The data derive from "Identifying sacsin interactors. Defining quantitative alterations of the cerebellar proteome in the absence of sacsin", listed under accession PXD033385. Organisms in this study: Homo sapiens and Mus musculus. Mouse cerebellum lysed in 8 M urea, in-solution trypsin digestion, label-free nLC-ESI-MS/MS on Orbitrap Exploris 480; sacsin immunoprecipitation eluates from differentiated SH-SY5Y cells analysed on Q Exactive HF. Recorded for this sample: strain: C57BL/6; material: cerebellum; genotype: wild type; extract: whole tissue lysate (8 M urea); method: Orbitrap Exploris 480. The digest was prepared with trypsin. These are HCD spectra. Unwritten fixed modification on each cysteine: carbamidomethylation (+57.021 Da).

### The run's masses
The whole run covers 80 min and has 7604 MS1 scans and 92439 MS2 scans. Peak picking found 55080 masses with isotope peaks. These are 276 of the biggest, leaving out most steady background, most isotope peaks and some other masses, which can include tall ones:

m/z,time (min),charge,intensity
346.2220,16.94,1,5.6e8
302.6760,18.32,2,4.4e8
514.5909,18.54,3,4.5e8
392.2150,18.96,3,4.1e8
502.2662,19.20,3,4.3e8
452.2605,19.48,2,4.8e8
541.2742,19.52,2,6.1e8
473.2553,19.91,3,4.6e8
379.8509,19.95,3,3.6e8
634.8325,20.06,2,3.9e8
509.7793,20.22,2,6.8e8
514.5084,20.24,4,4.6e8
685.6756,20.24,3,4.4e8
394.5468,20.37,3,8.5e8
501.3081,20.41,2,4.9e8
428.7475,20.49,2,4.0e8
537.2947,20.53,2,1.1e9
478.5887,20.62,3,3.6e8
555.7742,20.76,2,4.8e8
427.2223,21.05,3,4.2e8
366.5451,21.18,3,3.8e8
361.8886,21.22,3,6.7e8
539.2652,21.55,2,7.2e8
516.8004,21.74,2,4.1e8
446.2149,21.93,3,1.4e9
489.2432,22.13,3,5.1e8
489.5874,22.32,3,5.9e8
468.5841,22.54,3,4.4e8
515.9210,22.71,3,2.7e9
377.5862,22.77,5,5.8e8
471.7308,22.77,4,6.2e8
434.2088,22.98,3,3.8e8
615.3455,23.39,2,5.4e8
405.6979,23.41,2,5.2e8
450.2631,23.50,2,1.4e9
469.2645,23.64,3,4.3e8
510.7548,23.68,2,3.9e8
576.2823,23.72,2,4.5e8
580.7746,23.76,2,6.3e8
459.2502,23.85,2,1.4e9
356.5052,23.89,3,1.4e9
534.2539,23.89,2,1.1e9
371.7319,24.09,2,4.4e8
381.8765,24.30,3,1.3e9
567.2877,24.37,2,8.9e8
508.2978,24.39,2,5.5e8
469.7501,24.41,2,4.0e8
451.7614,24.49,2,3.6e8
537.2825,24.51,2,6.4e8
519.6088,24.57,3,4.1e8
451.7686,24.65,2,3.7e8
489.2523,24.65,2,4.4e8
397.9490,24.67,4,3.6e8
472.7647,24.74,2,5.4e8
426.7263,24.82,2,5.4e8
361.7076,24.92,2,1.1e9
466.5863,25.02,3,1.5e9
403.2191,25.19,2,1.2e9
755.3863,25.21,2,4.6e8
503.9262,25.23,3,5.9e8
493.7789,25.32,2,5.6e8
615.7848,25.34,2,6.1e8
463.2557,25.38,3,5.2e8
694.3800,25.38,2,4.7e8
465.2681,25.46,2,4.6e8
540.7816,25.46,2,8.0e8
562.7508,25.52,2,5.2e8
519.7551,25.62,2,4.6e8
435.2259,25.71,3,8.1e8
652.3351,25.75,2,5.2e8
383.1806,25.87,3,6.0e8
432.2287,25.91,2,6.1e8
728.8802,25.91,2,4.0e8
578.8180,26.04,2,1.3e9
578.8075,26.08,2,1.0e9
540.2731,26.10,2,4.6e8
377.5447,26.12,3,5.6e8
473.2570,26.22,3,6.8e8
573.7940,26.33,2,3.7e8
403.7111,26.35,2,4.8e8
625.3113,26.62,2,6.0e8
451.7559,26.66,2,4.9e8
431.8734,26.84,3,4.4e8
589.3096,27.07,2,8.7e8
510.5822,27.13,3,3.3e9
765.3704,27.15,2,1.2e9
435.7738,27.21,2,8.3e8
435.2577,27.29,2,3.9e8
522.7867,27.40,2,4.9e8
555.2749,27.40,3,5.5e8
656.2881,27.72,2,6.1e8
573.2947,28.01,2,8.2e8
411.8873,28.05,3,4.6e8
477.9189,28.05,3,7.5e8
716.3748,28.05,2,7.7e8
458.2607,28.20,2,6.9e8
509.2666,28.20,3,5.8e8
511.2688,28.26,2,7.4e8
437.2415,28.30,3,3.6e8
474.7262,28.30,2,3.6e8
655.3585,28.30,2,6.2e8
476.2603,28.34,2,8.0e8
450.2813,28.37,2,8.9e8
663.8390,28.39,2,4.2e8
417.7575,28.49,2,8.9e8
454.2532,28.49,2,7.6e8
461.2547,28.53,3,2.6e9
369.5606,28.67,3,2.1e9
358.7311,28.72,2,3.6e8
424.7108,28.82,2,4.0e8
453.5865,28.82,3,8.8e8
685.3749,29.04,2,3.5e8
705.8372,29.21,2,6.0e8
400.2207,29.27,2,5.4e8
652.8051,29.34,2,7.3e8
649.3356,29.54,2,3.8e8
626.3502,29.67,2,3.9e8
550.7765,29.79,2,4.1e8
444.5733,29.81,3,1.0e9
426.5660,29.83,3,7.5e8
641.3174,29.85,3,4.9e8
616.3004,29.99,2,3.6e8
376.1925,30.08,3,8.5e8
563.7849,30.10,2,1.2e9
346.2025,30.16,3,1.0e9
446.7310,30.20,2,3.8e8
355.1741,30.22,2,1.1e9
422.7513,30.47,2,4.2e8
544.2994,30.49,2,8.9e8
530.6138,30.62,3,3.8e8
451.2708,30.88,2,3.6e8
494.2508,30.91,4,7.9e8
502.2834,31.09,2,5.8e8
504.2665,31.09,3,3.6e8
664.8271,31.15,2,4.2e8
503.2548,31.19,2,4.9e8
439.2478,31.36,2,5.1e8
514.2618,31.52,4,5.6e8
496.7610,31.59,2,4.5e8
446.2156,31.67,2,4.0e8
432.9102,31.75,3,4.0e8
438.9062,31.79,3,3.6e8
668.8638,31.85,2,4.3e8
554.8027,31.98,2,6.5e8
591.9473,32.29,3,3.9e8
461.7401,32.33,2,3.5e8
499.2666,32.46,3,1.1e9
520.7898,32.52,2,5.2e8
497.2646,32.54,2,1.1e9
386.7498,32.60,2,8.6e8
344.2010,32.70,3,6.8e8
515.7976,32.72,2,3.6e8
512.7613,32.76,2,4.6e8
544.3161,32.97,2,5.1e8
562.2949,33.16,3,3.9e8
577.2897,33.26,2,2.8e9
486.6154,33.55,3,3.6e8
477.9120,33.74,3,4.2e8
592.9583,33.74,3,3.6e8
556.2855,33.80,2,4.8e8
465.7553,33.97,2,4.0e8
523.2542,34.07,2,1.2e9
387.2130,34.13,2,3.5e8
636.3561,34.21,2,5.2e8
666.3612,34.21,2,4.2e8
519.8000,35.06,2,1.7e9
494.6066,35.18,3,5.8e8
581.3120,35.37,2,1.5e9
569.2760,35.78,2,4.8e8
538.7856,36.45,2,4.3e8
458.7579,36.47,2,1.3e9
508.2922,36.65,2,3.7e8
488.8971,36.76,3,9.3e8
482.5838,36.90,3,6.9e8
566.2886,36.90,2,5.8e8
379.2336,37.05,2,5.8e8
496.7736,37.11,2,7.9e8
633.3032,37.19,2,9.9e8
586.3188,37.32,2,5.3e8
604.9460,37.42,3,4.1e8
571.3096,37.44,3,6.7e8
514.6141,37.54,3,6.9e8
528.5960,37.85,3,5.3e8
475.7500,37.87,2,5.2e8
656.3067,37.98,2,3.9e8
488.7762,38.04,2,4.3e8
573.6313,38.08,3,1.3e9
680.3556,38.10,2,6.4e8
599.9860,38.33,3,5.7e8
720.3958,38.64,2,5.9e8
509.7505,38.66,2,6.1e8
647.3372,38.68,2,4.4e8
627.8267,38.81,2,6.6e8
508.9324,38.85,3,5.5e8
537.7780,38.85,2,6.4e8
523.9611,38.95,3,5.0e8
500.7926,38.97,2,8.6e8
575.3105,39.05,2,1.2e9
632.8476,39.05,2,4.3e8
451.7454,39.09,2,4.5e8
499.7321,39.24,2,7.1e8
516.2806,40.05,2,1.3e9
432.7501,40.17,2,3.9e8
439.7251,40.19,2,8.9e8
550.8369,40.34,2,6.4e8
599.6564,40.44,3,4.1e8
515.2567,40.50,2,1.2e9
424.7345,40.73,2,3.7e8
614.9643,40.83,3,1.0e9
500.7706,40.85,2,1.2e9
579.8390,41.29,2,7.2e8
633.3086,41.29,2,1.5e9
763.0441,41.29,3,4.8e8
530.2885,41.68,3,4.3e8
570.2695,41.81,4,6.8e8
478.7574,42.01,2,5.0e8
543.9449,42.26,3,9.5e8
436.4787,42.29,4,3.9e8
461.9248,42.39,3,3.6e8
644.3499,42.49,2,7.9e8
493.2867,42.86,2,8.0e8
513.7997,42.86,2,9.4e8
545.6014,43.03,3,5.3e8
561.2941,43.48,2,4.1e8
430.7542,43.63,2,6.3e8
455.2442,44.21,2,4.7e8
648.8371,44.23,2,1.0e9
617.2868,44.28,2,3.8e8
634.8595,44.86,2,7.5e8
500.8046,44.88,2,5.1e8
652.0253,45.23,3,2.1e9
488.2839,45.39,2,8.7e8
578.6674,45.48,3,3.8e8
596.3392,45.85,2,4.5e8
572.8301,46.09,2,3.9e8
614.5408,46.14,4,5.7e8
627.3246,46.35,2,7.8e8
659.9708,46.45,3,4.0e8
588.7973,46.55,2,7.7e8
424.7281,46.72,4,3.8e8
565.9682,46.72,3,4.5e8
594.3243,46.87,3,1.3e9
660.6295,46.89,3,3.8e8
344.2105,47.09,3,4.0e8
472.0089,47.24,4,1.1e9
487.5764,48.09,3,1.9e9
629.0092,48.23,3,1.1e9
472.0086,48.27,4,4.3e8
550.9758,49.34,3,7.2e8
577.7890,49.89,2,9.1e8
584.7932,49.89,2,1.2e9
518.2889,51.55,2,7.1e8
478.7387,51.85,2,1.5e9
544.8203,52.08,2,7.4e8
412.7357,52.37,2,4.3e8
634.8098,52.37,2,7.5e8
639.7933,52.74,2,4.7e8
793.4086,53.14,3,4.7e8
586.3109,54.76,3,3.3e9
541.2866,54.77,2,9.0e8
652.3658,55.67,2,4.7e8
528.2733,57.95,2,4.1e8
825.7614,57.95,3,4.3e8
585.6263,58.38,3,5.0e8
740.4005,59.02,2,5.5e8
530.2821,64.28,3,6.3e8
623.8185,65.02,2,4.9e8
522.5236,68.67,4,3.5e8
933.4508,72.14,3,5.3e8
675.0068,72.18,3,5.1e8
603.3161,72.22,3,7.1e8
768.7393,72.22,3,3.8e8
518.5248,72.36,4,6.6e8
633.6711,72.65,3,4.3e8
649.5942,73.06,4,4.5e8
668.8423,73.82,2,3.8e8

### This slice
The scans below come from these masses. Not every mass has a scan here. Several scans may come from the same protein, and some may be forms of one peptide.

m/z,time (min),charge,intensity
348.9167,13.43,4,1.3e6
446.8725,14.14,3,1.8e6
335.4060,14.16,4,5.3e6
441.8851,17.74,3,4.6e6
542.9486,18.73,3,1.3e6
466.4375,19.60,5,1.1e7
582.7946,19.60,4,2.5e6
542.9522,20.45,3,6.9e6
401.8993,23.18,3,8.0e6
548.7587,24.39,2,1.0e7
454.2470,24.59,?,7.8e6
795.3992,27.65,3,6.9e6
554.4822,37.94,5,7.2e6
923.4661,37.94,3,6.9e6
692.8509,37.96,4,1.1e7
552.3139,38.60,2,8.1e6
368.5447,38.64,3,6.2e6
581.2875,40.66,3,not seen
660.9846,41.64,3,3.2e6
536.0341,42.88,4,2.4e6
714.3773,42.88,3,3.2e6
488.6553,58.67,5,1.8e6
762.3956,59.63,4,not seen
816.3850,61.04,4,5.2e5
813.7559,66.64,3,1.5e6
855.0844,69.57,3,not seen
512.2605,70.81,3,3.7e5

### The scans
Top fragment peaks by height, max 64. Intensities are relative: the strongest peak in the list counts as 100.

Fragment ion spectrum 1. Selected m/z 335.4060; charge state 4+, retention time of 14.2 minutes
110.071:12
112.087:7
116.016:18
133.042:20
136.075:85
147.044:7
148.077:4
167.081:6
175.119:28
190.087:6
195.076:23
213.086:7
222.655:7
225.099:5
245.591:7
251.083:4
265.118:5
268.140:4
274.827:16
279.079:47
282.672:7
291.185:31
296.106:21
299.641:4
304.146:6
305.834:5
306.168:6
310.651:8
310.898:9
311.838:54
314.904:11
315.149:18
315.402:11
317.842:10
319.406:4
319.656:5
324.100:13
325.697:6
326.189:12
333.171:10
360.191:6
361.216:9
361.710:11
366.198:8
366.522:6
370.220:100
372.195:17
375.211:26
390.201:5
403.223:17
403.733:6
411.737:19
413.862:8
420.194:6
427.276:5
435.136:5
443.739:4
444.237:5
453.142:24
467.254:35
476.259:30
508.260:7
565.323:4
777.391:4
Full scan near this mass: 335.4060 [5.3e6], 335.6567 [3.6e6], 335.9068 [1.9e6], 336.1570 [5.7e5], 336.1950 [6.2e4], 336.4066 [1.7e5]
Annotated peaks: 175.119 -> y1+, 222.655 -> y3++, 291.185 -> y4++, 370.220 -> y6++, 443.739 -> y7++, 508.260 -> y8++, 324.100 -> b2+, 453.142 -> b3+, 427.276 -> y3-NH3+, 282.672 -> y4-NH3++, 325.697 -> y5-H2O++, 326.189 -> y5-NH3++, 361.216 -> y6-H2O++, 361.710 -> y6-NH3++, 411.737 -> y7-CH4SO++, 476.259 -> y8-CH4SO++, 435.136 -> b3-H2O+, 133.042 -> a1+, 296.106 -> a2+, 319.406 -> parent-CH4SO++++, 225.099 -> int. SH, 110.071 -> Imm-H, 112.087 -> Imm-R-NH3, 136.075 -> Imm-Y, 319.656 -> parent-CH4SO++++ isotope, 444.237 -> y7++ isotope
Sequence: CYEM(ox)ASHLRR
Conf.: 0.99

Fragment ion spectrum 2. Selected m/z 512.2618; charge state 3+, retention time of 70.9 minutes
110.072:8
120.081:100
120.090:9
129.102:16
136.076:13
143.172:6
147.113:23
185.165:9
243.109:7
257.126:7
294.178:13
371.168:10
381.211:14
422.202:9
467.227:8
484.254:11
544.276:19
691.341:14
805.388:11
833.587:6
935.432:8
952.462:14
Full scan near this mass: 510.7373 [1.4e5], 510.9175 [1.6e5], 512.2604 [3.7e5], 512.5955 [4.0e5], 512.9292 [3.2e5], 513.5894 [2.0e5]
Annotated peaks: 147.113 -> y1+, 294.178 -> y2+, 381.211 -> y3+, 544.276 -> y4+, 691.341 -> y5+, 805.388 -> y6+, 952.462 -> y7+, 243.109 -> b3+, 371.168 -> b4+, 484.254 -> b5+, 129.102 -> y1-H2O+, 935.432 -> y7-NH3+, 467.227 -> b5-NH3+, 257.126 -> int. QQ, 120.081 -> Imm-F, 136.076 -> Imm-Y
Sequence: GGQQLVFNFYSFK
Conf.: 0.99

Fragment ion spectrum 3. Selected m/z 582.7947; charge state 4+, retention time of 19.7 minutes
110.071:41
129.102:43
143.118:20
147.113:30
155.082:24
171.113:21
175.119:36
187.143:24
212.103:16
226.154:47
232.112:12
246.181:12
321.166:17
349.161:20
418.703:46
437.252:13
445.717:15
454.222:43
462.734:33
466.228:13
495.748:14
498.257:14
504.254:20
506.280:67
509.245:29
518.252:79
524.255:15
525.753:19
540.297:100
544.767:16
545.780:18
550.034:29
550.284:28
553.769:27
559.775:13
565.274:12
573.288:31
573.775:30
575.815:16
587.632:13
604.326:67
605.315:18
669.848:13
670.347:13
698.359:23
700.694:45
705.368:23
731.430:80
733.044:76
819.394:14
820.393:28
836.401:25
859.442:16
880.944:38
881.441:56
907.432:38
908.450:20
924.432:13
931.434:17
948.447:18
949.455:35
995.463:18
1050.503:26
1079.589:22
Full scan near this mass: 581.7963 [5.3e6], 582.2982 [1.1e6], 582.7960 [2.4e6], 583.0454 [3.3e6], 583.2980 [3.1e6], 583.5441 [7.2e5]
Annotated peaks: 175.119 -> y1+, 506.280 -> y4+, 731.430 -> y6+, 1079.589 -> y10+, 540.297 -> y10++, 575.815 -> y11++, 604.326 -> y12++, 669.848 -> y13++, 698.359 -> y14++, 498.257 -> y15+++, 880.944 -> y19++, 587.632 -> y19+++, 700.694 -> y23+++, 733.044 -> y24+++, 550.034 -> y24++++, 836.401 -> b10+, 418.703 -> b10++, 495.748 -> b12++, 550.284 -> b6-H2O+, 819.394 -> b10-NH3+, 155.082 -> int. PG, 212.103 -> int. PGG, 226.154 -> int. PK, 349.161 -> int. PGGH, 437.252 -> int. PGGPK, 110.071 -> Imm-H, 670.347 -> y13++ isotope, 881.441 -> y19++ isotope
Sequence: MPGGPKPGGGPGMGAPGGHPKPPHR
Conf.: 0.99

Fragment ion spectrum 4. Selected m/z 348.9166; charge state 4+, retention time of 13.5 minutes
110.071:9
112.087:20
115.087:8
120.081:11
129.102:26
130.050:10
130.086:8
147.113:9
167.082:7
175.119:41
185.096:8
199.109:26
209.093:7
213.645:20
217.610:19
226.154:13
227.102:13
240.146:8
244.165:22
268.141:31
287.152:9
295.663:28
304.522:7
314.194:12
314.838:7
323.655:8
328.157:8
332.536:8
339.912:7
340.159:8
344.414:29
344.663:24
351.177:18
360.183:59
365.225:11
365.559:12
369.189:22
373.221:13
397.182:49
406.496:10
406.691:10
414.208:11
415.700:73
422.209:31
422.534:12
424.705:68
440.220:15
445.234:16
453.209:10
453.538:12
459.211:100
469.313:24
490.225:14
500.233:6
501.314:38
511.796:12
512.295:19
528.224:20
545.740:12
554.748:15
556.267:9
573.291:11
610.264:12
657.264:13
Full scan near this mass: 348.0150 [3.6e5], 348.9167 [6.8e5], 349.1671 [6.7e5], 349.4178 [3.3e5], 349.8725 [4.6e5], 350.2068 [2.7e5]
Annotated peaks: 175.119 -> y1+, 295.663 -> y4++, 360.183 -> y5++, 424.705 -> y6++, 490.225 -> y7++, 554.748 -> y8++, 414.208 -> b3+, 314.194 -> y2-NH3+, 445.234 -> y3-NH3+, 573.291 -> y4-NH3+, 287.152 -> y4-NH3++, 351.177 -> y5-H2O++, 415.700 -> y6-H2O++, 545.740 -> y8-H2O++, 268.141 -> b2-NH3+, 397.182 -> b3-NH3+, 528.224 -> b4-NH3+, 657.264 -> b5-NH3+, 344.414 -> parent-H2O++++, 344.663 -> parent-NH3++++, 112.087 -> Imm-R-NH3
Sequence: QREMEEQMRR
Conf.: 0.99

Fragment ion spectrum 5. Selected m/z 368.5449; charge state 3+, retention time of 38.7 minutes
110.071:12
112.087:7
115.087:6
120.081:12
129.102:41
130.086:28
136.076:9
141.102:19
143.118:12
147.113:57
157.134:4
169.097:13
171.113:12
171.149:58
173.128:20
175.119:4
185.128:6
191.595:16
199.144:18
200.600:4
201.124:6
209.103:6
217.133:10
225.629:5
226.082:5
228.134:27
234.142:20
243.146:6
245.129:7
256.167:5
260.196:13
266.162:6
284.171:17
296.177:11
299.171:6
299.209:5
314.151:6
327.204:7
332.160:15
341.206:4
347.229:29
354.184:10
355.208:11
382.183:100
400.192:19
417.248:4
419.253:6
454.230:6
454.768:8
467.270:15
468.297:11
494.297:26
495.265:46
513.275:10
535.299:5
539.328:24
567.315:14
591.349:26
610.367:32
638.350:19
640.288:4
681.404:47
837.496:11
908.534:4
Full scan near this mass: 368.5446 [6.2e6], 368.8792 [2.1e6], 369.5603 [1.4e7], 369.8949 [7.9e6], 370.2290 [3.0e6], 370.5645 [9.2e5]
Annotated peaks: 147.113 -> y1+, 260.196 -> y2+, 347.229 -> y3+, 494.297 -> y4+, 591.349 -> y5+, 296.177 -> y5++, 400.192 -> b3+, 200.600 -> b3++, 513.275 -> b4+, 129.102 -> y1-H2O+, 130.086 -> y1-NH3+, 226.082 -> b2-H2O+, 382.183 -> b3-H2O+, 191.595 -> b3-H2O++, 495.265 -> b4-H2O+, 314.151 -> int. PFS-H2O, 332.160 -> int. PFS, 112.087 -> Imm-R-NH3, 120.081 -> Imm-F
Sequence: ENRLPFSIK
Conf.: 0.99

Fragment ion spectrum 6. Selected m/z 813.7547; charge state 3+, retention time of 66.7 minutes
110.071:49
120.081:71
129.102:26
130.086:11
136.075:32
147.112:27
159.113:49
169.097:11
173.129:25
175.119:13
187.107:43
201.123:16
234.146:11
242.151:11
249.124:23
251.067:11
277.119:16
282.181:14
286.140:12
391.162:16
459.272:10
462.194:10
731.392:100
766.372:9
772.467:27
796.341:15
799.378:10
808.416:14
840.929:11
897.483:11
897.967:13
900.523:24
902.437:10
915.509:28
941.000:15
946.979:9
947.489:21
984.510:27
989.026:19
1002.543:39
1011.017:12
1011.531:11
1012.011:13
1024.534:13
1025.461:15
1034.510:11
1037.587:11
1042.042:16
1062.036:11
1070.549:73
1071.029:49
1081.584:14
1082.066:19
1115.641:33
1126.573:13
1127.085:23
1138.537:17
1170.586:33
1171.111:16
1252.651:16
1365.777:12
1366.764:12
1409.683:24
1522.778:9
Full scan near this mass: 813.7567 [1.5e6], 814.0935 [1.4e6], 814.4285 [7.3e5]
Annotated peaks: 147.112 -> y1+, 234.146 -> y2+, 731.392 -> y7+, 915.509 -> y9+, 1002.543 -> y10+, 1115.641 -> y11+, 1365.777 -> y13+, 840.929 -> y16++, 897.483 -> y17++, 941.000 -> y18++, 984.510 -> y19++, 1042.042 -> y20++, 1070.549 -> y21++, 1127.085 -> y22++, 1170.586 -> y23++, 187.107 -> b2+, 129.102 -> y1-H2O+, 130.086 -> y1-NH3+, 1062.036 -> y21-NH3++, 169.097 -> b2-H2O+, 282.181 -> b3-H2O+, 159.113 -> a2+, 173.129 -> int. SL-CO, 201.123 -> int. SL, 286.140 -> int. LGD, 110.071 -> Imm-H
Sequence: VSLGDSSLEADHIISAIPASELSK
Conf.: 0.99

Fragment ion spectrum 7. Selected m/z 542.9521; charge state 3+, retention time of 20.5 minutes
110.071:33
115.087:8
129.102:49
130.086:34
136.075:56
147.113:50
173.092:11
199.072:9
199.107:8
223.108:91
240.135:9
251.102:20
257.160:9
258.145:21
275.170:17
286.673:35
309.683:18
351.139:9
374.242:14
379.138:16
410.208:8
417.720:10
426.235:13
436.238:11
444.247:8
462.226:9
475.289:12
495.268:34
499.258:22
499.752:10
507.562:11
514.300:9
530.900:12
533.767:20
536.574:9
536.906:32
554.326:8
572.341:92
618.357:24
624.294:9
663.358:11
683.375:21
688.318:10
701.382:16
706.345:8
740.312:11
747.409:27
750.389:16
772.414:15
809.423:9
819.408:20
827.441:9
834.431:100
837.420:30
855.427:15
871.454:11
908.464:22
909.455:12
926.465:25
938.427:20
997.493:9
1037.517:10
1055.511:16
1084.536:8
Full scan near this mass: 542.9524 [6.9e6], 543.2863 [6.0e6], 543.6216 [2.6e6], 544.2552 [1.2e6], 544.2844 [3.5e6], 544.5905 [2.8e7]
Annotated peaks: 147.113 -> y1+, 275.170 -> y2+, 374.242 -> y3+, 475.289 -> y4+, 572.341 -> y5+, 286.673 -> y5++, 701.382 -> y6+, 772.414 -> y7+, 855.427 -> b8+, 926.465 -> b9+, 1055.511 -> b10+, 129.102 -> y1-H2O+, 130.086 -> y1-NH3+, 257.160 -> y2-H2O+, 258.145 -> y2-NH3+, 554.326 -> y5-H2O+, 683.375 -> y6-H2O+, 495.268 -> b4-H2O+, 663.358 -> b6-H2O+, 750.389 -> b7-H2O+, 837.420 -> b8-H2O+, 908.464 -> b9-H2O+, 909.455 -> b9-NH3+, 1037.517 -> b10-H2O+, 827.441 -> a8+, 426.235 -> int. PTVQ
Sequence: ENLRPASSAEPTVQK
Conf.: 0.99

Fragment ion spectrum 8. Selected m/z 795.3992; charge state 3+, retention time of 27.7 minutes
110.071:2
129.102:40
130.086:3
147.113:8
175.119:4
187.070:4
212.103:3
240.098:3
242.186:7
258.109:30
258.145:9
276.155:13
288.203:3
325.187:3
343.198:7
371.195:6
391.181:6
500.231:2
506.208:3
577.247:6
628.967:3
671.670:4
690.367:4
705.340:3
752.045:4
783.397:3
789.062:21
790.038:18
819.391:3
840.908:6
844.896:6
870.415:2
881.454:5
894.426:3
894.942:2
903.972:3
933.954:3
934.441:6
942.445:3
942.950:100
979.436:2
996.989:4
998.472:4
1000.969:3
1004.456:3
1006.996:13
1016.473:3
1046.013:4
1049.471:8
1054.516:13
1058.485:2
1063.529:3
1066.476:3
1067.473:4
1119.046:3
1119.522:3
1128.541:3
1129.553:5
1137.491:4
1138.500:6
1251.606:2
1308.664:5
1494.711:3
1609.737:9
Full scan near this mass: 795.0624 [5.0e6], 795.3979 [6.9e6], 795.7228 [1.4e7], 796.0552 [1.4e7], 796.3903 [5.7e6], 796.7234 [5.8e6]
Annotated peaks: 147.113 -> y1+, 276.155 -> y2+, 391.181 -> y3+, 506.208 -> y4+, 577.247 -> y5+, 1004.456 -> y9+, 844.896 -> y15++, 894.426 -> y16++, 942.950 -> y17++, 1006.996 -> y18++, 1063.529 -> y19++, 752.045 -> y21+++, 187.070 -> b2+, 258.109 -> b3+, 371.195 -> b4+, 690.367 -> b13++, 903.972 -> b17++, 996.989 -> b19++, 1054.516 -> b20++, 1119.046 -> b21++, 129.102 -> y1-H2O+, 130.086 -> y1-NH3+, 258.145 -> y2-H2O+, 933.954 -> y17-H2O++, 934.441 -> y17-NH3++, 998.472 -> y18-NH3++, 240.098 -> b3-H2O+, 1046.013 -> b20-NH3++, 343.198 -> a4+, 789.062 -> parent-H2O+++, 242.186 -> int. LK
Sequence: EGALKPVAVNREDQGLEADDEK selected as M+1
Conf.: 0.99

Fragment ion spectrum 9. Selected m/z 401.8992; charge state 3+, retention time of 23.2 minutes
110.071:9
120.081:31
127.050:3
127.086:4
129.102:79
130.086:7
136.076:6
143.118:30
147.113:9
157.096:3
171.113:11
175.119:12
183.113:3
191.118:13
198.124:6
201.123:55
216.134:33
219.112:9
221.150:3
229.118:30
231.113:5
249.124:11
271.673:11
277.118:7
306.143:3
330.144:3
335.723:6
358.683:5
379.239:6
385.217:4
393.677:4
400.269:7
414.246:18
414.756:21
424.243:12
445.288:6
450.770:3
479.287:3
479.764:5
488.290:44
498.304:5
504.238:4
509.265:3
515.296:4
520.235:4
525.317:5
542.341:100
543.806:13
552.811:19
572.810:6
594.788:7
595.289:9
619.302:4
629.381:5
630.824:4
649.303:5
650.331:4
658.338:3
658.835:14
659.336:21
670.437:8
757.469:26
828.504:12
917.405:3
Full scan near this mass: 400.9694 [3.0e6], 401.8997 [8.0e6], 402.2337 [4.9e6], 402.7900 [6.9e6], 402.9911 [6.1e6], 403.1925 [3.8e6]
Annotated peaks: 147.113 -> y1+, 445.288 -> y4+, 542.341 -> y5+, 271.673 -> y5++, 670.437 -> y6+, 335.723 -> y6++, 757.469 -> y7+, 379.239 -> y7++, 828.504 -> y8+, 414.756 -> y8++, 488.290 -> y9++, 552.811 -> y10++, 229.118 -> b2+, 129.102 -> y1-H2O+, 130.086 -> y1-NH3+, 525.317 -> y5-NH3+, 479.287 -> y9-H2O++, 543.806 -> y10-H2O++, 201.123 -> a2+, 191.118 -> int. FA-CO, 198.124 -> int. SK-H2O, 216.134 -> int. SK, 219.112 -> int. FA, 249.124 -> int. EF-CO, 277.118 -> int. EF, 306.143 -> int. FAS, 120.081 -> Imm-F
Sequence: VEFASKPAARK
Conf.: 0.99

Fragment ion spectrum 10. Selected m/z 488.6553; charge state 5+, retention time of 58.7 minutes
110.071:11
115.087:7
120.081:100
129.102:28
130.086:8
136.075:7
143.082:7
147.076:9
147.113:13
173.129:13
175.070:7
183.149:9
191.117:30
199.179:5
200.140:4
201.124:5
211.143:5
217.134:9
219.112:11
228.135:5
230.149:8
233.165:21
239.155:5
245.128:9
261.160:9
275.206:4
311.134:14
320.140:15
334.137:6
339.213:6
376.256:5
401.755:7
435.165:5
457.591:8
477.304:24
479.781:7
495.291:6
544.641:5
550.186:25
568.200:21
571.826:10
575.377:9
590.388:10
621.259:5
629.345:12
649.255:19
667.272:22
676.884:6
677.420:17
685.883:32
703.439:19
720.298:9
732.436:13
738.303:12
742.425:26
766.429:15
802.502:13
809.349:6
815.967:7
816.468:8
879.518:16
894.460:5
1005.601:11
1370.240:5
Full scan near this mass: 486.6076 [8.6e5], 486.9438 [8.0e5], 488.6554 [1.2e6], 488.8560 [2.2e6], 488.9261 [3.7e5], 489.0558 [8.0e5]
Annotated peaks: 147.113 -> y1+, 275.206 -> y2+, 376.256 -> y3+, 477.304 -> y4+, 239.155 -> y4++, 590.388 -> y5+, 677.420 -> y6+, 339.213 -> y6++, 1005.601 -> y10+, 571.826 -> y11++, 629.345 -> y12++, 685.883 -> y13++, 457.591 -> y13+++, 742.425 -> y14++, 495.291 -> y14+++, 815.967 -> y15++, 568.200 -> b5+, 667.272 -> b6+, 334.137 -> b6++, 738.303 -> b7+, 809.349 -> b8+, 129.102 -> y1-H2O+, 130.086 -> y1-NH3+, 230.149 -> y4-H2O++, 676.884 -> y13-H2O++, 435.165 -> b4-H2O+, 550.186 -> b5-H2O+, 649.255 -> b6-H2O+, 720.298 -> b7-H2O+, 115.087 -> int. AA-CO, 143.082 -> int. AA, 173.129 -> int. SL-CO, 191.117 -> int. AF-CO, 201.124 -> int. SL, 219.112 -> int. AF, 233.165 -> int. FL-CO, 261.160 -> int. FL, 110.071 -> Imm-H, 120.081 -> Imm-F, 816.468 -> y15++ isotope
Sequence: EGHEDVAAFLLDHGASLSITTKK
Conf.: 0.99

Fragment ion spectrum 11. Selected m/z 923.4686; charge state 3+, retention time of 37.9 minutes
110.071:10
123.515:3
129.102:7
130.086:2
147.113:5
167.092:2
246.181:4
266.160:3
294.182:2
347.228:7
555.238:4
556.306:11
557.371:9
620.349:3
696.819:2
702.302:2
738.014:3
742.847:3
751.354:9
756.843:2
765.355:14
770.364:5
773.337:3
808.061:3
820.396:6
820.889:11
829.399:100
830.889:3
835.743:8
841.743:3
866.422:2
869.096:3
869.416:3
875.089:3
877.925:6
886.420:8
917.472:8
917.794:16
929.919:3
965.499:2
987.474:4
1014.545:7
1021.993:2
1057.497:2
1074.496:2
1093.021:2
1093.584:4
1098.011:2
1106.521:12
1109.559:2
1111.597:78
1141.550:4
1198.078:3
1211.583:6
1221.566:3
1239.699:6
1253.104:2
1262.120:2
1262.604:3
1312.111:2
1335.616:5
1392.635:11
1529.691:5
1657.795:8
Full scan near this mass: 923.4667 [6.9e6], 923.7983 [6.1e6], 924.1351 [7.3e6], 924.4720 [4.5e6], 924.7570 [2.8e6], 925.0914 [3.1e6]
Annotated peaks: 147.113 -> y1+, 246.181 -> y2+, 347.228 -> y3+, 557.371 -> y5+, 1014.545 -> y10+, 1111.597 -> y11+, 556.306 -> y11++, 1239.699 -> y12+, 620.349 -> y12++, 702.302 -> b6+, 773.337 -> b7+, 886.420 -> b8+, 987.474 -> b9+, 1074.496 -> b10+, 1221.566 -> b11+, 1335.616 -> b12+, 1392.635 -> b13+, 696.819 -> b13++, 1529.691 -> b14+, 765.355 -> b14++, 1657.795 -> b15+, 829.399 -> b15++, 877.925 -> b16++, 1106.521 -> b21++, 1211.583 -> b23++, 1262.120 -> b24++, 129.102 -> y1-H2O+, 130.086 -> y1-NH3+, 1093.584 -> y11-H2O+, 1057.497 -> b10-NH3+, 756.843 -> b14-NH3++, 820.396 -> b15-H2O++, 820.889 -> b15-NH3++, 1098.011 -> b21-NH3++, 1253.104 -> b24-H2O++, 917.472 -> parent-H2O+++, 917.794 -> parent-NH3+++, 266.160 -> int. HK, 555.238 -> int. PPGSSE, 110.071 -> Imm-H
Sequence: RSEAEEAITSFNGHKPPGSSEPITVK
Conf.: 0.99

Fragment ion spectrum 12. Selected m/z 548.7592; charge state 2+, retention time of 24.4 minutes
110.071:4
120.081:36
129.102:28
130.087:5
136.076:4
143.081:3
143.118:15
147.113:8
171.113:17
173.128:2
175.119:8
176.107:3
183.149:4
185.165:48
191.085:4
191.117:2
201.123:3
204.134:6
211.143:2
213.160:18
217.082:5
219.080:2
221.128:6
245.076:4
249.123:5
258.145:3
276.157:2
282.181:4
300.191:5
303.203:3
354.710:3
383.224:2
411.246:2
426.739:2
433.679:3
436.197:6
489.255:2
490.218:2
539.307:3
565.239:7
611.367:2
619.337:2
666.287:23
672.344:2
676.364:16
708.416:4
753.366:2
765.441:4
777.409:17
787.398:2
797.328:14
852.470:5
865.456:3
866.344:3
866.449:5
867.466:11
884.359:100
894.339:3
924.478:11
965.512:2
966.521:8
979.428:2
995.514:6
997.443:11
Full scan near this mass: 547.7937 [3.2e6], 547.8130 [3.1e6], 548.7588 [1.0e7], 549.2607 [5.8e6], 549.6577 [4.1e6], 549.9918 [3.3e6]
Annotated peaks: 175.119 -> y1+, 436.197 -> y3+, 565.239 -> y4+, 666.287 -> y5+, 797.328 -> y6+, 884.359 -> y7+, 997.443 -> y8+, 213.160 -> b2+, 300.191 -> b3+, 866.344 -> y7-H2O+, 433.679 -> y7-H2O++, 979.428 -> y8-H2O+, 490.218 -> y8-H2O++, 282.181 -> b3-H2O+, 185.165 -> a2+, 173.128 -> int. LS-CO, 191.085 -> int. SM-CO, 201.123 -> int. LS, 219.080 -> int. SM
Sequence: VLSMTETCR
Conf.: 0.99
Probable co-eluting peptide: VAFTGSTQVGK, charge 2, m/z 547.79; its peaks: 147.113 -> y1+, 171.113 -> b2+, 204.134 -> y2+, 303.203 -> y3+, 619.337 -> y6+, 676.364 -> y7+, 777.409 -> y8+, 924.478 -> y9+, 995.514 -> y10+

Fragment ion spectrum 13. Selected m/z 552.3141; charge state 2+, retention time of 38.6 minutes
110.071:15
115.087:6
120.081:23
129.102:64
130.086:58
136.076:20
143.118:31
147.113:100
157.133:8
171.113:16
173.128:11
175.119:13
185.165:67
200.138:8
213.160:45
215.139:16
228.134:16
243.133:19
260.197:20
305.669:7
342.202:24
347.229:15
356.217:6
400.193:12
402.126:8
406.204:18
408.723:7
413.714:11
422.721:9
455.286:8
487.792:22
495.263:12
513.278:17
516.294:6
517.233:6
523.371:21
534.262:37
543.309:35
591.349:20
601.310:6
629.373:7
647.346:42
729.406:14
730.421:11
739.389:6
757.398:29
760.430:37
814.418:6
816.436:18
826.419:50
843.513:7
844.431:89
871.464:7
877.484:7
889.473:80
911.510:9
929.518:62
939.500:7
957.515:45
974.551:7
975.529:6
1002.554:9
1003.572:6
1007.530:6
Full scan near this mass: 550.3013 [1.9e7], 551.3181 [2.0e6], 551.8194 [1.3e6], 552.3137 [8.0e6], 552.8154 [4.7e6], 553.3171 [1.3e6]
Same neutral mass as scan 5, in a different charge state and at about the same time. The peaks in common include scan 5's b3+, b4+, y1+, y2+, y3+ and y5+.
Annotated peaks: 147.113 -> y1+, 260.197 -> y2+, 347.229 -> y3+, 591.349 -> y5+, 487.792 -> y8++, 400.193 -> b3+, 513.278 -> b4+, 305.669 -> b5++, 757.398 -> b6+, 844.431 -> b7+, 422.721 -> b7++, 957.515 -> b8+, 129.102 -> y1-H2O+, 130.086 -> y1-NH3+, 843.513 -> y7-NH3+, 495.263 -> b4-H2O+, 739.389 -> b6-H2O+, 826.419 -> b7-H2O+, 413.714 -> b7-H2O++, 939.500 -> b8-H2O+, 729.406 -> a6+, 816.436 -> a7+, 929.518 -> a8+, 543.309 -> parent-H2O++, 120.081 -> Imm-F
Sequence: ENRLPFSIK
Conf.: 0.99

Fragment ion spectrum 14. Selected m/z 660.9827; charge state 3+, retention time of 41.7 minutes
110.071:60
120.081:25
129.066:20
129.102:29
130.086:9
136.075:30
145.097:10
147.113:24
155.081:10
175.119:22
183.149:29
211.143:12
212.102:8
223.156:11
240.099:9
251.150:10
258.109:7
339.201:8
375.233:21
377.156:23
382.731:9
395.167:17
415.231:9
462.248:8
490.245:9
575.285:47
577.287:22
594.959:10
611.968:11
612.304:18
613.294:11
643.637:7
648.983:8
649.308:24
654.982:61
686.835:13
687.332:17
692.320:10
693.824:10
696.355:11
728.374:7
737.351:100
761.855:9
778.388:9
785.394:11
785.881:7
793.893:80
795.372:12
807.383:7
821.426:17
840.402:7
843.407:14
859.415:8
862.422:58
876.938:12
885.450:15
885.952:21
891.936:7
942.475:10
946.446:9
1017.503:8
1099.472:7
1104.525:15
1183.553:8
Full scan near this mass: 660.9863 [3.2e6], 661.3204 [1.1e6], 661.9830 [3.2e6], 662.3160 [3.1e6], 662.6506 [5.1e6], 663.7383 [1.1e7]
Annotated peaks: 175.119 -> y1+, 375.233 -> y3+, 577.287 -> y5+, 692.320 -> y6+, 613.294 -> y10++, 737.351 -> y12++, 793.893 -> y13++, 862.422 -> y14++, 575.285 -> y14+++, 258.109 -> b2+, 395.167 -> b3+, 240.099 -> b2-H2O+, 377.156 -> b3-H2O+, 490.245 -> b4-H2O+, 693.824 -> b11-H2O++, 654.982 -> parent-H2O+++, 223.156 -> int. HL-CO, 251.150 -> int. HL, 110.071 -> Imm-H, 120.081 -> Imm-F
Sequence: EQHLTFTREFDSDSLR
Conf.: 0.99

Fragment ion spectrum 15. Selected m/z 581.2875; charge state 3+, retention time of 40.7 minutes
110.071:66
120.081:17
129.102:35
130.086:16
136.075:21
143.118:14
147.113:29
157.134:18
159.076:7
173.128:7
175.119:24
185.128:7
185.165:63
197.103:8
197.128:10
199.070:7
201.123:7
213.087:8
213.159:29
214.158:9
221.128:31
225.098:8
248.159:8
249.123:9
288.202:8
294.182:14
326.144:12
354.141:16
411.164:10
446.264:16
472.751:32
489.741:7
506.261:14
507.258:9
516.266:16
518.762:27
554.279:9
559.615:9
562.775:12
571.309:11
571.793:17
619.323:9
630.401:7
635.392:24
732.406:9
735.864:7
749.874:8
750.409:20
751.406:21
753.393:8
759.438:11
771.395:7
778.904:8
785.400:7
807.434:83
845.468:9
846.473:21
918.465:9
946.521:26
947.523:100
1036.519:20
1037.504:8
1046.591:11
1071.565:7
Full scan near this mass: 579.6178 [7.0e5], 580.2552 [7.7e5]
Annotated peaks: 175.119 -> y1+, 753.393 -> y7+, 1036.519 -> y10+, 518.762 -> y10++, 554.279 -> y11++, 249.123 -> b2+, 221.128 -> a2+, 110.071 -> Imm-H, 120.081 -> Imm-F
Sequence: TFSLDAAPADHSLGPSR
Conf.: 0.80

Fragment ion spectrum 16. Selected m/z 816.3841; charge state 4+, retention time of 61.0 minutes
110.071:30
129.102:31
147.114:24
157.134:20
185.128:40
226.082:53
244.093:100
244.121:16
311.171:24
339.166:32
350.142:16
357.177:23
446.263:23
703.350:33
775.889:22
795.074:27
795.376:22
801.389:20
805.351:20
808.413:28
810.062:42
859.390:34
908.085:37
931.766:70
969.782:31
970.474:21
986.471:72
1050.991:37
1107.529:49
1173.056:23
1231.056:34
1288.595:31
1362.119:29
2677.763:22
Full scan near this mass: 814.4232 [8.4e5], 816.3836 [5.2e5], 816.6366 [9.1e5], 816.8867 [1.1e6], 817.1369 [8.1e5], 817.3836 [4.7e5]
Annotated peaks: 147.114 -> y1+, 446.263 -> y4+, 986.471 -> y16++, 1050.991 -> y17++, 1107.529 -> y18++, 1173.056 -> y19++, 908.085 -> y22+++, 931.766 -> y23+++, 244.093 -> b2+, 357.177 -> b3+, 129.102 -> y1-H2O+, 226.082 -> b2-H2O+, 339.166 -> b3-H2O+, 970.474 -> b16-H2O++, 157.134 -> int. IA-CO, 185.128 -> int. IA, 110.071 -> Imm-H
Sequence: ENIIAFDDMIEPYRLHEDDKEQDIADK
Conf.: 0.90

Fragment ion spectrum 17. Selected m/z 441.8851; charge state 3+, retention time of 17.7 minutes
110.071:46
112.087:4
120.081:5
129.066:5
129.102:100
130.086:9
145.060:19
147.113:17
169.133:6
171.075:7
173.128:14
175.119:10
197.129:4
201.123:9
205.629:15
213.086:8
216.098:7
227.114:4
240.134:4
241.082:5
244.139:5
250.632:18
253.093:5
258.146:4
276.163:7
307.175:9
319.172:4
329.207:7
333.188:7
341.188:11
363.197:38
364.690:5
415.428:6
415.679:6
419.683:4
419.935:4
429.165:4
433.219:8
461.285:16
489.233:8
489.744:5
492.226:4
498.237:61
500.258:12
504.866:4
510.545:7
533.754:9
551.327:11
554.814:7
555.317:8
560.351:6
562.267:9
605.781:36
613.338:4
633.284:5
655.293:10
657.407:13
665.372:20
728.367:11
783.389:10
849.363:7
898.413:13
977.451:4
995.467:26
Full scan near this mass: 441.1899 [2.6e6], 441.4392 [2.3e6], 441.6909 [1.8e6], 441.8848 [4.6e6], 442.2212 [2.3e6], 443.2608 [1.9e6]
Annotated peaks: 147.113 -> y1+, 492.226 -> y4+, 655.293 -> y5+, 783.389 -> y6+, 898.413 -> y7+, 995.467 -> y8+, 498.237 -> y8++, 533.754 -> y9++, 562.267 -> y10++, 605.781 -> y11++, 201.123 -> b2+, 258.146 -> b3+, 129.102 -> y1-H2O+, 130.086 -> y1-NH3+, 977.451 -> y8-H2O+, 489.233 -> y8-H2O++, 240.134 -> b3-H2O+, 173.128 -> a2+, 216.098 -> int. SGA, 633.284 -> int. PDKYE
Sequence: ISGAPDKYESEK
Conf.: 0.99

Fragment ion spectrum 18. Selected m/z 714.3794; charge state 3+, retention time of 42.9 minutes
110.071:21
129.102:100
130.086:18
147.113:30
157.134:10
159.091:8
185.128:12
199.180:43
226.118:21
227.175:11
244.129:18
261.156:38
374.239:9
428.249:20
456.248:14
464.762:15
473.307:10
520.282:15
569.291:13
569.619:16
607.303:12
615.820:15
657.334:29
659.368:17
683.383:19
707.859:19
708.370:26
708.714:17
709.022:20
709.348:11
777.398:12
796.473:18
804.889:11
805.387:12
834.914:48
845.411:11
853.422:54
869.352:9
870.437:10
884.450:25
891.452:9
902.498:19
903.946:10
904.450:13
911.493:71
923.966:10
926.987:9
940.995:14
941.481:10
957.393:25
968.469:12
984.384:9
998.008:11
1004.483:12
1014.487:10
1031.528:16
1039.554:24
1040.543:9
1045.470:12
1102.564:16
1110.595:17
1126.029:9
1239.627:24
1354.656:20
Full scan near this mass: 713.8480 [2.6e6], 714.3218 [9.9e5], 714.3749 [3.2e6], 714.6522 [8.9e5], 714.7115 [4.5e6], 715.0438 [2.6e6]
Annotated peaks: 147.113 -> y1+, 261.156 -> y2+, 374.239 -> y3+, 473.307 -> y4+, 659.368 -> y6+, 902.498 -> y8+, 1031.528 -> y9+, 1102.564 -> y10+, 615.820 -> y11++, 185.128 -> b2+, 683.383 -> b6+, 796.473 -> b7+, 911.493 -> b8+, 456.248 -> b8++, 1039.554 -> b9+, 520.282 -> b9++, 1110.595 -> b10+, 1239.627 -> b11+, 1354.656 -> b12+, 777.398 -> b14++, 834.914 -> b15++, 884.450 -> b16++, 940.995 -> b17++, 998.008 -> b18++, 129.102 -> y1-H2O+, 130.086 -> y1-NH3+, 244.129 -> y2-NH3+, 607.303 -> y11-NH3++, 157.134 -> a2+, 708.370 -> parent-H2O+++
Sequence: IALRNDLDQAEDKADVLNK
Conf.: 0.99

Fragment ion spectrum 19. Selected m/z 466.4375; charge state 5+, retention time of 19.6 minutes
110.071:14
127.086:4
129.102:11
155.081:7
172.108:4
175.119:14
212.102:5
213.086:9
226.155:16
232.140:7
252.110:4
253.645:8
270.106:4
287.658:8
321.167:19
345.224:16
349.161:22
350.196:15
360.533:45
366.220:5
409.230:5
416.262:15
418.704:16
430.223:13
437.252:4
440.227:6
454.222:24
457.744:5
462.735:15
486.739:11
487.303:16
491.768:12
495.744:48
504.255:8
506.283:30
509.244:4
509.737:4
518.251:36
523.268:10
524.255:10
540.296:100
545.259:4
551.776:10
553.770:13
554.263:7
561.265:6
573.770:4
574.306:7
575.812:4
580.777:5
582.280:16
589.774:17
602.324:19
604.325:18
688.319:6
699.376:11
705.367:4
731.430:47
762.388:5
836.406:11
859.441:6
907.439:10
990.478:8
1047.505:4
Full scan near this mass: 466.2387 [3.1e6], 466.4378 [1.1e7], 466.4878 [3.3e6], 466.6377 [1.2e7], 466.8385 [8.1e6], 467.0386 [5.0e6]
The same neutral mass as scan 3, in a different charge state and at about the same time. Recurring here: that scan's b10++, b12++, y1+, y4+, y6+, y10++, y11++ and y12++.
Annotated peaks: 175.119 -> y1+, 409.230 -> y3+, 506.283 -> y4+, 253.645 -> y4++, 731.430 -> y6+, 366.220 -> y6++, 491.768 -> y9++, 540.296 -> y10++, 360.533 -> y10+++, 575.812 -> y11++, 604.325 -> y12++, 440.227 -> y24^5, 836.406 -> b10+, 418.704 -> b10++, 990.478 -> b12+, 495.744 -> b12++, 561.265 -> b13++, 589.774 -> b14++, 486.739 -> b12-H2O++, 127.086 -> int. PG-CO, 155.081 -> int. PG, 212.102 -> int. PGG, 226.155 -> int. PK, 252.110 -> int. GGH, 349.161 -> int. PGGH, 437.252 -> int. PGGPK, 574.306 -> int. PGGHPK, 110.071 -> Imm-H
Sequence: MPGGPKPGGGPGMGAPGGHPKPPHR
Conf.: 0.90
Probable co-eluting peptide: LREHGNEAQAGPDAALGR, charge 4, m/z 466.24; its peaks: 232.140 -> y2+, 345.224 -> y3+, 416.262 -> y4+, 602.324 -> y6+, 699.376 -> y7+, 907.439 -> b8+

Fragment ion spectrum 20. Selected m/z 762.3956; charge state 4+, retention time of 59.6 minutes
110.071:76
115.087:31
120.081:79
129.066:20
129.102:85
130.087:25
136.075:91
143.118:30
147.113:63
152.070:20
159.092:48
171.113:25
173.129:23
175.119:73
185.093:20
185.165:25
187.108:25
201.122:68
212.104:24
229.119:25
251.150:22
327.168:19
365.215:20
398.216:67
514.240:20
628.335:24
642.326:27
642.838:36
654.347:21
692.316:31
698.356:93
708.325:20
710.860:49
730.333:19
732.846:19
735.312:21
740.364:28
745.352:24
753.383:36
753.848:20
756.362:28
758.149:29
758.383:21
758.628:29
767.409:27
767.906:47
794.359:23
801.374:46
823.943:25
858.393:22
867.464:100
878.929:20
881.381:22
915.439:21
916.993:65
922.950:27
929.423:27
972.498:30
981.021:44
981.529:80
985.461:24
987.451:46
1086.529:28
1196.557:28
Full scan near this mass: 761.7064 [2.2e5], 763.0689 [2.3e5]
Annotated peaks: 175.119 -> y1+, 642.326 -> y11++, 710.860 -> y12++, 767.409 -> y13++, 823.943 -> y14++, 867.464 -> y15++, 916.993 -> y16++, 981.021 -> y17++, 654.347 -> y17+++, 801.374 -> b7+, 987.451 -> b8+, 1086.529 -> b9+, 972.498 -> y17-NH3++, 1196.557 -> b10-H2O+, 758.149 -> parent-NH3++++, 398.216 -> int. LHF, 110.071 -> Imm-H, 120.081 -> Imm-F, 159.092 -> Imm-W, 767.906 -> y13++ isotope, 981.529 -> y17++ isotope
Sequence: LREDEGTWVQVSLLHFVPTREANGHR
Conf.: 0.90

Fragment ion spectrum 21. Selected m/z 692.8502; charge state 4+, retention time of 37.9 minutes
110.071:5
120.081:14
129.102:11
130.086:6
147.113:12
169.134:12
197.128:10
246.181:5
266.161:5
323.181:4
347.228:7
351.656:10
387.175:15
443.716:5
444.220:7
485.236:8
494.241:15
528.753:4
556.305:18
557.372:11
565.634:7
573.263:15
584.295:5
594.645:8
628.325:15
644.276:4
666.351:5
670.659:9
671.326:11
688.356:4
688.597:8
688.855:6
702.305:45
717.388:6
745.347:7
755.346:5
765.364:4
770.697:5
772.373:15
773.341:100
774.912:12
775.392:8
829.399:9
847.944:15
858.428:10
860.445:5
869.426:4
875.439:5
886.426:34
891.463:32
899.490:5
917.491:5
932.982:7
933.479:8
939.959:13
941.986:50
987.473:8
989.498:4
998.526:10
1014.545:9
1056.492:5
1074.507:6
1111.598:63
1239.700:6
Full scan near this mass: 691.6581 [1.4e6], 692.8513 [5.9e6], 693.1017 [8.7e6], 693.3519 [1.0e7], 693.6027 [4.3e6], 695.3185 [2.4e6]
The same neutral mass as scan 11, in a different charge state and at about the same time. Shared peaks include scan 11's b15++, y1+, y2+, y3+, y10+, y11+, y11++ and y12+.
Annotated peaks: 147.113 -> y1+, 246.181 -> y2+, 347.228 -> y3+, 917.491 -> y9+, 1014.545 -> y10+, 1111.598 -> y11+, 556.305 -> y11++, 1239.700 -> y12+, 717.388 -> y14++, 847.944 -> y16++, 565.634 -> y16+++, 891.463 -> y17++, 594.645 -> y17+++, 941.986 -> y18++, 628.325 -> y18+++, 998.526 -> y19++, 444.220 -> b4+, 573.263 -> b5+, 702.305 -> b6+, 351.656 -> b6++, 773.341 -> b7+, 387.175 -> b7++, 886.426 -> b8+, 443.716 -> b8++, 987.473 -> b9+, 494.241 -> b9++, 1074.507 -> b10+, 829.399 -> b15++, 129.102 -> y1-H2O+, 130.086 -> y1-NH3+, 899.490 -> y9-H2O+, 932.982 -> y18-H2O++, 933.479 -> y18-NH3++, 485.236 -> b9-H2O++, 1056.492 -> b10-H2O+, 528.753 -> b10-H2O++, 745.347 -> a7+, 858.428 -> a8+, 688.597 -> parent-NH3++++, 266.161 -> int. HK, 323.181 -> int. GHK, 110.071 -> Imm-H, 120.081 -> Imm-F
Sequence: RSEAEEAITSFNGHKPPGSSEPITVK
Conf.: 0.99

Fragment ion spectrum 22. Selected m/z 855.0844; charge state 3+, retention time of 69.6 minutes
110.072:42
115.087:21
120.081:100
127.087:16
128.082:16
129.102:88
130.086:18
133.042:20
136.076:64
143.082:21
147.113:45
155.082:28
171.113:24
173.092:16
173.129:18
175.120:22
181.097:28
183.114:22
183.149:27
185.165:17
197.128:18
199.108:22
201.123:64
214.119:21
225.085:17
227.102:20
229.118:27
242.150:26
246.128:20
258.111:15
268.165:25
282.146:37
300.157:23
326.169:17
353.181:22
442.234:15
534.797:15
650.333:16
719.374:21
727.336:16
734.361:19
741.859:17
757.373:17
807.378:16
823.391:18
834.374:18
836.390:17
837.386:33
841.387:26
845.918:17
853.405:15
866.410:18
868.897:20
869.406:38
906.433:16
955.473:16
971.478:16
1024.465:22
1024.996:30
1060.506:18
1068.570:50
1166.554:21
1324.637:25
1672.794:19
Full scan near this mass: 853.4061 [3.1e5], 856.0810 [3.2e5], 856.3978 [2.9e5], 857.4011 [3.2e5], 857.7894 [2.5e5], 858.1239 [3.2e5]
Annotated peaks: 147.113 -> y1+, 719.374 -> y7+, 866.410 -> y8+, 1166.554 -> y10+, 868.897 -> y14++, 229.118 -> b2+, 300.157 -> b3+, 442.234 -> b5+, 1068.570 -> b11+, 129.102 -> y1-H2O+, 130.086 -> y1-NH3+, 1672.794 -> y14-CH4SO+, 282.146 -> b3-H2O+, 353.181 -> b4-H2O+, 201.123 -> a2+, 214.119 -> int. AAA, 242.150 -> int. VAA, 110.072 -> Imm-H, 120.081 -> Imm-F, 136.076 -> Imm-Y, 869.406 -> y14++ isotope
Sequence: EVAAAAPTLPFYYYHM(ox)PSMTGVK selected as M+3
Conf.: 0.85

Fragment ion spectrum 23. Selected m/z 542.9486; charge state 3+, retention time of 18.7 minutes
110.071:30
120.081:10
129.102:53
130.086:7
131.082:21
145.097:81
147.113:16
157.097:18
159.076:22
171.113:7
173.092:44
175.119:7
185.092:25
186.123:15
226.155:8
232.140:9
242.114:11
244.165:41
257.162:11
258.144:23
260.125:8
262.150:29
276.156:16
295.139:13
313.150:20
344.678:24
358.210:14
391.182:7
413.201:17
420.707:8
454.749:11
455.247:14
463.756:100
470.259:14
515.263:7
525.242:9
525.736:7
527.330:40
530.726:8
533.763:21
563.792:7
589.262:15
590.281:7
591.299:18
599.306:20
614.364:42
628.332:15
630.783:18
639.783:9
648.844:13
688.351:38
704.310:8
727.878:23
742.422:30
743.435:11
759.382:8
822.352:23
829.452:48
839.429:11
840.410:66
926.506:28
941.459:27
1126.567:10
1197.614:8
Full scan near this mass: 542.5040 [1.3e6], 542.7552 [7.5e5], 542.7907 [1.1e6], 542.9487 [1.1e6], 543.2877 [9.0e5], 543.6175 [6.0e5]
Annotated peaks: 147.113 -> y1+, 244.165 -> y2+, 470.259 -> y4+, 628.332 -> y6+, 840.410 -> y8+, 420.707 -> y8++, 941.459 -> y9+, 1126.567 -> y11+, 563.792 -> y11++, 1197.614 -> y12+, 599.306 -> y12++, 648.844 -> y13++, 727.878 -> y15++, 173.092 -> b2+, 260.125 -> b3+, 129.102 -> y1-H2O+, 130.086 -> y1-NH3+, 226.155 -> y2-H2O+, 242.114 -> b3-H2O+, 313.150 -> b4-H2O+, 145.097 -> a2+, 257.162 -> int. AGK, 258.144 -> int. SAV, 358.210 -> int. AGKT
Sequence: TASAVAGKTPDASPEPK
Conf.: 0.99

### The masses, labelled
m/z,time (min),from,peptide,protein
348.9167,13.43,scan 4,QREMEEQMRR,Sfpq
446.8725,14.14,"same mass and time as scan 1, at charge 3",CYEM(ox)ASHLRR,Pfn1
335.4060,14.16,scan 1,CYEM(ox)ASHLRR,Pfn1
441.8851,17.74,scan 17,ISGAPDKYESEK,Mag
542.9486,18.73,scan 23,TASAVAGKTPDASPEPK,Psmd1
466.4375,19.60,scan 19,MPGGPKPGGGPGMGAPGGHPKPPHR,Sfpq
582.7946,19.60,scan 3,MPGGPKPGGGPGMGAPGGHPKPPHR,Sfpq
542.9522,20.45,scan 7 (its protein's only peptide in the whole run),ENLRPASSAEPTVQK,Jph3 (rests on one peptide)
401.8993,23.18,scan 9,VEFASKPAARK,Sfpq
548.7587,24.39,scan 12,VLSMTETCR,Psmd1
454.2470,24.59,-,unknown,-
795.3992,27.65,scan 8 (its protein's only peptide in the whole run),EGALKPVAVNREDQGLEADDEK selected as M+1,Rabgap1l (or a close relative) (rests on one peptide)
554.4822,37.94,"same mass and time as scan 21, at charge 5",RSEAEEAITSFNGHKPPGSSEPITVK,Elavl1
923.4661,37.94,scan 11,RSEAEEAITSFNGHKPPGSSEPITVK,Elavl1
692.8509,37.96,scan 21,RSEAEEAITSFNGHKPPGSSEPITVK,Elavl1
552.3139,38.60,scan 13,ENRLPFSIK,Ank3
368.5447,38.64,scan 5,ENRLPFSIK,Ank3
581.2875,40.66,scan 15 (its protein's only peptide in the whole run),TFSLDAAPADHSLGPSR (uncertain),"Rtkn, if the peptide is right (rests on one peptide)"
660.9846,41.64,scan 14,EQHLTFTREFDSDSLR,Ank3
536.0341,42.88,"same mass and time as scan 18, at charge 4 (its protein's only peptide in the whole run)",IALRNDLDQAEDKADVLNK,Rabgap1l (or a close relative) (rests on one peptide)
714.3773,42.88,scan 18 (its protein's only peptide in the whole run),IALRNDLDQAEDKADVLNK,Rabgap1l (or a close relative) (rests on one peptide)
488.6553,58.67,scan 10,EGHEDVAAFLLDHGASLSITTKK,Ank3
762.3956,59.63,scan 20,LREDEGTWVQVSLLHFVPTREANGHR,Mag
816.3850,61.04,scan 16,ENIIAFDDMIEPYRLHEDDKEQDIADK,Slc12a2
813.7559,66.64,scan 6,VSLGDSSLEADHIISAIPASELSK,Ppox
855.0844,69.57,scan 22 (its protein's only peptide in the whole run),EVAAAAPTLPFYYYHM(ox)PSMTGVK selected as M+3,Npl (rests on one peptide)
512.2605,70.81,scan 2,GGQQLVFNFYSFK,Ank3

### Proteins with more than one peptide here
- Scans 2, 5, 10, 13 and 14: 4 peptides of Ankyrin-3 (Ank3, G5E8K5). These scans cover residues 525-547, 947-962 and 1380-1401 of its 1961 residues.
- Scans 3, 4, 9 and 19: 3 peptides of Splicing factor, proline- and glutamine-rich (Sfpq, Q8VIJ6). These scans cover residues 204-228, 408-418 and 574-583 of its 699 residues.
- Scans 8 and 18: 2 peptides of Isoform 3 of Rab GTPase-activating protein 1-like (Rabgap1l, A6H6A9-3). These scans cover residues 159-177 and 270-291 of its 370 residues. Each could also come from a close relative.
- Scans 12 and 23: 2 peptides of 26S proteasome non-ATPase regulatory subunit 1 (Psmd1, Q3TXS7). These scans cover residues 303-319 and 891-899 of its 953 residues.
- Scans 17 and 20: 2 peptides of Myelin-associated glycoprotein (Mag, P20917). These scans cover residues 189-214 and 564-575 of its 627 residues.